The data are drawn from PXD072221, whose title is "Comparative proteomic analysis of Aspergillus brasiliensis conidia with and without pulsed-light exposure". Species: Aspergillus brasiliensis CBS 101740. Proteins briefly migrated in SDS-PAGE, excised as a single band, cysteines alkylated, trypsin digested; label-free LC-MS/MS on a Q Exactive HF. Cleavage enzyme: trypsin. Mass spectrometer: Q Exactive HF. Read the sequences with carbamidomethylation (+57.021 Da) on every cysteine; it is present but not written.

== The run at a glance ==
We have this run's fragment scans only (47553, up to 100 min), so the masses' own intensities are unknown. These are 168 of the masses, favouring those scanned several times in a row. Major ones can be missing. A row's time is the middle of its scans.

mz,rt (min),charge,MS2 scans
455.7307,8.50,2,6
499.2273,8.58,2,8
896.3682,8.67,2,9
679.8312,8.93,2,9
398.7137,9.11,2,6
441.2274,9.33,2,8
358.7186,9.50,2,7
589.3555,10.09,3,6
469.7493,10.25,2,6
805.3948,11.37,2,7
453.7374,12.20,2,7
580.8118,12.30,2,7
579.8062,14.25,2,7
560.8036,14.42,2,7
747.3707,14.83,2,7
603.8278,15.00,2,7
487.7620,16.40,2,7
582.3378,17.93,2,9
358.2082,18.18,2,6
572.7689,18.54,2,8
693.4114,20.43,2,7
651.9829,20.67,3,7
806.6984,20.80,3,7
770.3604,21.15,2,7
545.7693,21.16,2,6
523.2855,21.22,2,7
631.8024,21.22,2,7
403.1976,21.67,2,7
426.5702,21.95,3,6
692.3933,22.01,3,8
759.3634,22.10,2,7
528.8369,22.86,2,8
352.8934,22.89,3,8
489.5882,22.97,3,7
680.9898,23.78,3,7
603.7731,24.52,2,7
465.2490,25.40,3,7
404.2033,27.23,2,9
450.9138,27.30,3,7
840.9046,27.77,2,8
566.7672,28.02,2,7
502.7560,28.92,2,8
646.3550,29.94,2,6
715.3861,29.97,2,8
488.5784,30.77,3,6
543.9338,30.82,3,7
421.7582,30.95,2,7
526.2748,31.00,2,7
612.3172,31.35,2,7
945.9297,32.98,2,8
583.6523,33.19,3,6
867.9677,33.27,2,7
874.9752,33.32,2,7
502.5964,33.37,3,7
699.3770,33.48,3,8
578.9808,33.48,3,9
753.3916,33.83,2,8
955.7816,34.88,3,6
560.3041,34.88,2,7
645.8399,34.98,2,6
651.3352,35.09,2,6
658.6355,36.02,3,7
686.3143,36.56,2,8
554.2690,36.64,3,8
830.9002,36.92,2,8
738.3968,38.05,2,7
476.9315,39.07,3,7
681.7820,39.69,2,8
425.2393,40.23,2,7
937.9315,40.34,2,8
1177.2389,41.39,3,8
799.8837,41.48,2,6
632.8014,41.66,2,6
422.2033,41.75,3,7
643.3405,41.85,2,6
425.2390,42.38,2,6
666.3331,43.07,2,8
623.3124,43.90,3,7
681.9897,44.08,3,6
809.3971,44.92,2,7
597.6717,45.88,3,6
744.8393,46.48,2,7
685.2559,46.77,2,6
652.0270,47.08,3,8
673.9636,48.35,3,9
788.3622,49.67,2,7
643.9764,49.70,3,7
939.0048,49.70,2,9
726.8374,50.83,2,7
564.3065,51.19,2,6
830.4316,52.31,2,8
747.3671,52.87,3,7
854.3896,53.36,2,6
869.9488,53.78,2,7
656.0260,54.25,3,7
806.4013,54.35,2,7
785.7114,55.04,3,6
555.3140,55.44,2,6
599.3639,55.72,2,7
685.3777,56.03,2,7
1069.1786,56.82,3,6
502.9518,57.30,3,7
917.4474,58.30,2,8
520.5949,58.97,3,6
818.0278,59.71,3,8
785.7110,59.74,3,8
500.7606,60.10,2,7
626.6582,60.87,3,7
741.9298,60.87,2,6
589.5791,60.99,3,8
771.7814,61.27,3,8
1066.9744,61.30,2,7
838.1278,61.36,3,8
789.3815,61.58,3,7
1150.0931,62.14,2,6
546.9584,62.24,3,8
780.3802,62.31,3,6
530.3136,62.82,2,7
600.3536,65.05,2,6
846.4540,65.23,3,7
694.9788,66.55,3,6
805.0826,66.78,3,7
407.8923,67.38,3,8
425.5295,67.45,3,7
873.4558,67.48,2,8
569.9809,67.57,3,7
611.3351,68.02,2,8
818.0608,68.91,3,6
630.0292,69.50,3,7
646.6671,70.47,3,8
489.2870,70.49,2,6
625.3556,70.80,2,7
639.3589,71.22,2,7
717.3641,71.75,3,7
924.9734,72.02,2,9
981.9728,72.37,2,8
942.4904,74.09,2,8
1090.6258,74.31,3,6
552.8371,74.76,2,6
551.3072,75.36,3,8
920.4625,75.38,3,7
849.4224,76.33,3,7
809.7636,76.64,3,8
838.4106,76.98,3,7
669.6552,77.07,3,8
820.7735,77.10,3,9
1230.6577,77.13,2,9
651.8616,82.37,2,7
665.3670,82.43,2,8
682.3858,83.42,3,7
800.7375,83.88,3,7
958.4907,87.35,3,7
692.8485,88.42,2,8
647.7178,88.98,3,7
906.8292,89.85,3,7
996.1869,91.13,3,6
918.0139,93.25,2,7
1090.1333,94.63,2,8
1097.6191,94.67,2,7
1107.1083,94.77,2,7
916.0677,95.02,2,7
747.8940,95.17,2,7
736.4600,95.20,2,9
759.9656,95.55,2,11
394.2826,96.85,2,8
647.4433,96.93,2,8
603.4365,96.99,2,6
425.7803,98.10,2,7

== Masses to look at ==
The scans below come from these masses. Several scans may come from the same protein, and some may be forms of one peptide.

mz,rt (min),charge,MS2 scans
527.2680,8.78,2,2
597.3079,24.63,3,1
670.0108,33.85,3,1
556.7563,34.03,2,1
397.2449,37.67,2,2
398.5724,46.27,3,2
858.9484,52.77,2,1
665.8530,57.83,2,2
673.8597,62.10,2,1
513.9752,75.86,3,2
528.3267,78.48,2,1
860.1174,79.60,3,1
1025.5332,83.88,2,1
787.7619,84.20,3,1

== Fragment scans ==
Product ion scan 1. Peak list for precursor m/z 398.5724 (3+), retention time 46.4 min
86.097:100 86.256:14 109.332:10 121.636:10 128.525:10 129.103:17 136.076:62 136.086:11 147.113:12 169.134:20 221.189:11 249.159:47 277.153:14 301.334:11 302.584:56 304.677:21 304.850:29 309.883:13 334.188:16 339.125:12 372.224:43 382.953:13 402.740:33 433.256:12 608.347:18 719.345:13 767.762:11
Peaks accounted for: 147.113: y1, 372.224: y4, 608.347: y6, 304.677: y6++, 402.740: y8++, 277.153: b2, 129.103: y1-H2O, 249.159: a2, 334.188: internal PVH, 433.256: internal PVHV, 86.097: imm(L/I), 136.076: imm(Y)
Top candidate: IYLPVHVPGAK
Confidence in the match: confident, 99%
Alternative assignments: nothing close
Protein: Formamidase (ASPBRDRAFT_42370, A0A1L9ULW0)

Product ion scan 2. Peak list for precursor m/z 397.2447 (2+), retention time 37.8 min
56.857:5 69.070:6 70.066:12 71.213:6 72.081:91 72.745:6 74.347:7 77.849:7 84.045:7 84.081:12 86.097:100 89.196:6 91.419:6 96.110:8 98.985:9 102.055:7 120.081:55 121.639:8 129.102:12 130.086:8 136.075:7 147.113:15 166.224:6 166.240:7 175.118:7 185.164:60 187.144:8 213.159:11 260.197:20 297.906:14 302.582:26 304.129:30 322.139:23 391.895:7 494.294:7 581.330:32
Peaks accounted for: 147.113: y1, 260.197: y2, 494.294: y4, 581.330: y5, 213.159: b2, 129.102: y1-H2O, 130.086: y1-NH3, 185.164: a2, 304.129: internal SSF-H2O, 322.139: internal SSF, 72.081: imm(V), 84.081: imm(K-NH3), 86.097: imm(L/I), 120.081: imm(F)
Top candidate: VLSSFIK
Confidence in the match: fairly confident, 85%
Alternative assignments: nothing close
Protein: Actin-related protein 2/3 complex subunit (ASPBRDRAFT_128245, A0A1L9UGM6)

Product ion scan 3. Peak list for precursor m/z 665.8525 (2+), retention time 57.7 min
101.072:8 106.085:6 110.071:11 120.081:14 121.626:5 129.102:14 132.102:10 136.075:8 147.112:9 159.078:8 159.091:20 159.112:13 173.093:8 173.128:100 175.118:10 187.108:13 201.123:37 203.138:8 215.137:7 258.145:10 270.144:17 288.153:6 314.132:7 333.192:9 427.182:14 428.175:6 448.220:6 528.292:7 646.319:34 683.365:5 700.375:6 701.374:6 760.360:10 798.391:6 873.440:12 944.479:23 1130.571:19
Peaks accounted for: 147.112: y1, 333.192: y2, 448.220: y3, 646.319: y5, 760.360: y6, 873.440: y7, 944.479: y8, 1130.571: y10, 201.123: b2, 288.153: b3, 129.102: y1-H2O, 270.144: b3-H2O, 173.128: a2, 159.112: internal VS-CO, 187.108: internal VS, 258.145: internal SVA, 314.132: internal PTD, 428.175: internal NPTD, 159.091: imm(W)
Top candidate: TVSVALNPTDWK
Confidence in the match: confident, 99%
Alternative assignments: nothing close
Protein: Enoyl reductase (ER) domain-containing protein (ASPBRDRAFT_45465, A0A1L9UES5)

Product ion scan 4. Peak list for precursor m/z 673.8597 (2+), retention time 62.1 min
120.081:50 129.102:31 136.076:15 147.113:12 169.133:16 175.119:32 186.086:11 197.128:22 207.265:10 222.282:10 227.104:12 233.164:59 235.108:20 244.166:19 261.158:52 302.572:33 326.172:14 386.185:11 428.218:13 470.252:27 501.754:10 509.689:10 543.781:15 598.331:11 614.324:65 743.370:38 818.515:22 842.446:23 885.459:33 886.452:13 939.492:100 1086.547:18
Peaks accounted for: 175.119: y1, 614.324: y6, 743.370: y7, 842.446: y8, 939.492: y9, 470.252: y9++, 1086.547: y10, 543.781: y10++, 261.158: b2, 233.164: a2, 169.133: internal PV-CO, 197.128: internal PV, 227.104: internal EP, 326.172: internal PVE, 120.081: imm(F)
Top candidate: IFFPVEPEAAAR
Confidence in the match: confident, 99%
Alternative assignments: nothing close
Protein: PCI domain-containing protein (ASPBRDRAFT_43474, A0A1L9UKM1)

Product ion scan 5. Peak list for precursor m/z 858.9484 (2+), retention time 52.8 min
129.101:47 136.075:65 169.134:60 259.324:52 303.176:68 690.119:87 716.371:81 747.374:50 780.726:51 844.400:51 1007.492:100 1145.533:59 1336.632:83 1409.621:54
Peaks accounted for: 303.176: y2, 716.371: y6, 1007.492: y8, 1336.632: y11, 136.075: imm(Y)
Top candidate: AIPVSELYQGQDIQR
Confidence in the match: fairly confident, 90%
Alternative assignments: nothing close
Protein: DnaJ homolog 1, mitochondrial (ASPBRDRAFT_52005, A0A1L9UXK3)

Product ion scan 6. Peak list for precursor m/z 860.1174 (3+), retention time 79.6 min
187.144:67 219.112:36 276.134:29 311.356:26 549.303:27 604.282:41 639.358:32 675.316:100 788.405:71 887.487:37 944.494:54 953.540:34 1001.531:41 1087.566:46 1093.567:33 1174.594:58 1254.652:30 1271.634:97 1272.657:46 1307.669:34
Peaks accounted for: 604.282: y4, 675.316: y5, 788.405: y6, 887.487: y7, 1087.566: y9, 1174.594: y10, 1271.634: y11, 219.112: b2, 276.134: b3, 639.358: b6, 1307.669: b13
Top candidate: FAGLIHPGILGCAPSAEVLAEWNR
Confidence in the match: fairly confident, 90%
Alternative assignments: nothing close
Protein: Formamidase (ASPBRDRAFT_42370, A0A1L9ULW0)

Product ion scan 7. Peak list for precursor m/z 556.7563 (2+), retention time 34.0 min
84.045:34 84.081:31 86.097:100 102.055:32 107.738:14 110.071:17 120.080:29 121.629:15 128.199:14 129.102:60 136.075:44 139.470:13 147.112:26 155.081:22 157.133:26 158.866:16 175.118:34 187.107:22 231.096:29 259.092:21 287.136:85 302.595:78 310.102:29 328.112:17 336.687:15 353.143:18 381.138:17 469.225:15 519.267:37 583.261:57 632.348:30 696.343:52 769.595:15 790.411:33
Peaks accounted for: 175.118: y1, 469.225: y3, 583.261: y4, 696.343: y5, 259.092: b2, 519.267: y4-CH4SO, 632.348: y5-CH4SO, 790.411: y7-CH4SO, 328.112: b3-H2O, 102.055: a1, 231.096: a2, 84.045: imm(E-H2O), 86.097: imm(L/I), 120.080: imm(F)
Top candidate: EESALNM(+15.99)FR
Confidence in the match: confident, 99%
Alternative assignments: nothing close
Protein: Actin-related protein 2/3 complex subunit (ASPBRDRAFT_128245, A0A1L9UGM6)

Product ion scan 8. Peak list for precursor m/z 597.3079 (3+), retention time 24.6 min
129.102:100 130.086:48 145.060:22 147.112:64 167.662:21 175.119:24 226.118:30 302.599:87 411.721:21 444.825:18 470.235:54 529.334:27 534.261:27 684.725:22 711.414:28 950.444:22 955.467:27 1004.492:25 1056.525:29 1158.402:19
Peaks accounted for: 147.112: y1, 470.235: y4, 711.414: y6, 955.467: y8, 1056.525: y9, 145.060: b2, 534.261: b5, 950.444: b9, 129.102: y1-H2O, 130.086: y1-NH3, 411.721: y7-H2O++
Top candidate: SGNKFSLTDELKGHEK
Confidence in the match: confident, 99%
Alternative assignments: nothing close
Protein: Actin-related protein 2/3 complex subunit (ASPBRDRAFT_128245, A0A1L9UGM6)

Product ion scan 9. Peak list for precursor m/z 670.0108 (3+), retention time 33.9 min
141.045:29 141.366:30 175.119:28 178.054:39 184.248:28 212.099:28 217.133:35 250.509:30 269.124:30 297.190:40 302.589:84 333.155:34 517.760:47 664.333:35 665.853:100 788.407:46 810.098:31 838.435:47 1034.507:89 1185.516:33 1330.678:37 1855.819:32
Peaks accounted for: 1034.507: y9, 517.760: y9++, 1330.678: y12, 665.853: y12++, 838.435: y15++, 333.155: b3, 664.333: prec-NH3+++, 297.190: internal PAK
Top candidate: FGQTPFPAKPEDKEFAAK
Confidence in the match: tentative, 60%
Alternative assignments: nothing close
Protein: Enoyl reductase (ER) domain-containing protein (ASPBRDRAFT_45465, A0A1L9UES5), if the peptide is right

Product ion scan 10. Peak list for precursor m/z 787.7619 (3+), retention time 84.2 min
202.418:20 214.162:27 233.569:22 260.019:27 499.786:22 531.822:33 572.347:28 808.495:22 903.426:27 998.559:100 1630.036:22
Peaks accounted for: 572.347: y5, 998.559: y9, 499.786: y9++
Top candidate: SNSTLLAGGFGLSGVPDTLINAVR as its M+2 isotope
Confidence in the match: tentative, 60%
Alternative assignments: nothing close
Protein: Succinyl-CoA:3-ketoacid-coenzyme A transferase (ASPBRDRAFT_28442, A0A1L9UNC4), if the peptide is right

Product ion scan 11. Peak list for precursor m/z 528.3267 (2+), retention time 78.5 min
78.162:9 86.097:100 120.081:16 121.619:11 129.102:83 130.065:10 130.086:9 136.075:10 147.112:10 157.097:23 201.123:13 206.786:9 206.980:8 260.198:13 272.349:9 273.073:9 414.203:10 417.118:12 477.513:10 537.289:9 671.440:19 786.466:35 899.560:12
Peaks accounted for: 147.112: y1, 260.198: y2, 671.440: y6, 786.466: y7, 899.560: y8, 157.097: b2, 130.086: y1-NH3, 129.102: a2, 86.097: imm(L/I)
Top candidate: GVLDGLQLLK
Confidence in the match: confident, 99%
Alternative assignments: nothing close
Protein: Enoyl reductase (ER) domain-containing protein (ASPBRDRAFT_45465, A0A1L9UES5)

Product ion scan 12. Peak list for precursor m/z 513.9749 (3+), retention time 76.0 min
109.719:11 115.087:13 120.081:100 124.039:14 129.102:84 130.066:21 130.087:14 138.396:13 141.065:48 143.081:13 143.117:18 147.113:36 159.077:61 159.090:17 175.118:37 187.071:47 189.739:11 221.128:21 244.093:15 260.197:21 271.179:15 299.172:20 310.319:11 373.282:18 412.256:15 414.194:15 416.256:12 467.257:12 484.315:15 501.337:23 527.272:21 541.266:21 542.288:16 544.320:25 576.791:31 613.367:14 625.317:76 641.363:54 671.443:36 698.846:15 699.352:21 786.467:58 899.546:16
Against scan 11, this peptide measures about 484.26 Da heavier. The peaks in common include scan 11's y1, y2, y6, y7 and y8. Shifted by that mass: scan 11's b2 to 641.363 (b7 here).
Peaks accounted for: 147.113: y1, 260.197: y2, 373.282: y3, 501.337: y4, 671.443: y6, 786.467: y7, 899.546: y8, 187.071: b2, 244.093: b3, 542.288: b6, 641.363: b7, 129.102: y1-H2O, 130.087: y1-NH3, 484.315: y4-NH3, 467.257: b5-H2O, 159.077: a2, 613.367: a7, 299.172: internal GLQ, 412.256: internal GLQL, 414.194: internal DGLQ
Top candidate: GEGLKGVLDGLQLLK
Confidence in the match: confident, 99%
Alternative assignments: nothing close
Protein: Enoyl reductase (ER) domain-containing protein (ASPBRDRAFT_45465, A0A1L9UES5)

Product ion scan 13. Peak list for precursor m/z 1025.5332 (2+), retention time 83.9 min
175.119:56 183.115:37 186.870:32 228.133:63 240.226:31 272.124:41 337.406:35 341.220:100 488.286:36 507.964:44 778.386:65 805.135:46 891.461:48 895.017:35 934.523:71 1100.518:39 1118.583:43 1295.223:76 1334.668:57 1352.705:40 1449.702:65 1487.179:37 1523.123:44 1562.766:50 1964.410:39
Peaks accounted for: 175.119: y1, 778.386: y6, 891.461: y7, 1118.583: y10, 1334.668: y12, 1449.702: y13, 1562.766: y14, 228.133: b2, 341.220: b3, 488.286: b4
Top candidate: NLLFLDSEGAVIEFAQQR
Confidence in the match: confident, 99%
Alternative assignments: nothing close
Protein: PCI domain-containing protein (ASPBRDRAFT_43474, A0A1L9UKM1)

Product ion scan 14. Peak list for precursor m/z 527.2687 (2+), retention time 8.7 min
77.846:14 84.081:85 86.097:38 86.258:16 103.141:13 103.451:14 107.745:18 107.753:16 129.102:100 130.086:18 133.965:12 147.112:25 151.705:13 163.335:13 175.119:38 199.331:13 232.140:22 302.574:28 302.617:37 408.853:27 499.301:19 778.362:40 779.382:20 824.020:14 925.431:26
Peaks accounted for: 175.119: y1, 232.140: y2, 778.362: y8, 925.431: y9, 84.081: imm(K-NH3)
Top candidate: KFSTSGVDGR
Confidence in the match: fairly confident, 90%
Alternative assignments: nothing close
Protein: Actin-related protein 2/3 complex subunit (ASPBRDRAFT_128245, A0A1L9UGM6)

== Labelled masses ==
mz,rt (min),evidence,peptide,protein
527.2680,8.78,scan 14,KFSTSGVDGR,Actin-related protein 2/3 complex subunit (A0A1L9UGM6)
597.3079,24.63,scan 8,SGNKFSLTDELKGHEK,Actin-related protein 2/3 complex subunit (A0A1L9UGM6)
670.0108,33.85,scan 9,FGQTPFPAKPEDKEFAAK (uncertain),"Enoyl reductase (ER) domain-containing protein (A0A1L9UES5), if the peptide is right"
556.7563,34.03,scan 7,EESALNM(+15.99)FR,Actin-related protein 2/3 complex subunit (A0A1L9UGM6)
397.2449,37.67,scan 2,VLSSFIK,Actin-related protein 2/3 complex subunit (A0A1L9UGM6)
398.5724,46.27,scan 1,IYLPVHVPGAK,Formamidase (A0A1L9ULW0)
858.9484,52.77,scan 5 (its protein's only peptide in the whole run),AIPVSELYQGQDIQR,"DnaJ homolog 1, mitochondrial (A0A1L9UXK3) (rests on one peptide)"
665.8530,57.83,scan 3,TVSVALNPTDWK,Enoyl reductase (ER) domain-containing protein (A0A1L9UES5)
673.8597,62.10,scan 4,IFFPVEPEAAAR,PCI domain-containing protein (A0A1L9UKM1)
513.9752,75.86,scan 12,GEGLKGVLDGLQLLK,Enoyl reductase (ER) domain-containing protein (A0A1L9UES5)
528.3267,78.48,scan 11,GVLDGLQLLK,Enoyl reductase (ER) domain-containing protein (A0A1L9UES5)
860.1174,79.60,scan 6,FAGLIHPGILGCAPSAEVLAEWNR,Formamidase (A0A1L9ULW0)
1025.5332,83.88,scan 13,NLLFLDSEGAVIEFAQQR,PCI domain-containing protein (A0A1L9UKM1)
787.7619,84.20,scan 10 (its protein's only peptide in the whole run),SNSTLLAGGFGLSGVPDTLINAVR as its M+2 isotope (uncertain),"Succinyl-CoA:3-ketoacid-coenzyme A transferase (A0A1L9UNC4), if the peptide is right (rests on one peptide)"

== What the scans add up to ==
- Scans 1 and 6: 2 peptides of Formamidase (ASPBRDRAFT_42370, A0A1L9ULW0). These scans cover residues 150-173 and 241-251 of its 414 residues.
- Scans 2, 7, 8 and 14: 4 peptides of Actin-related protein 2/3 complex subunit (ASPBRDRAFT_128245, A0A1L9UGM6). These scans cover residues 40-55, 170-176, 303-311 and 348-357 of its 363 residues.
- Scans 3, 11 and 12: 3 peptides of Enoyl reductase (ER) domain-containing protein (ASPBRDRAFT_45465, A0A1L9UES5). These scans cover residues 34-45 and 318-332 of its 349 residues. Scan 9 may belong here too.
- Scans 4 and 13: 2 peptides of PCI domain-containing protein (ASPBRDRAFT_43474, A0A1L9UKM1). These scans cover residues 214-231 and 240-251 of its 278 residues.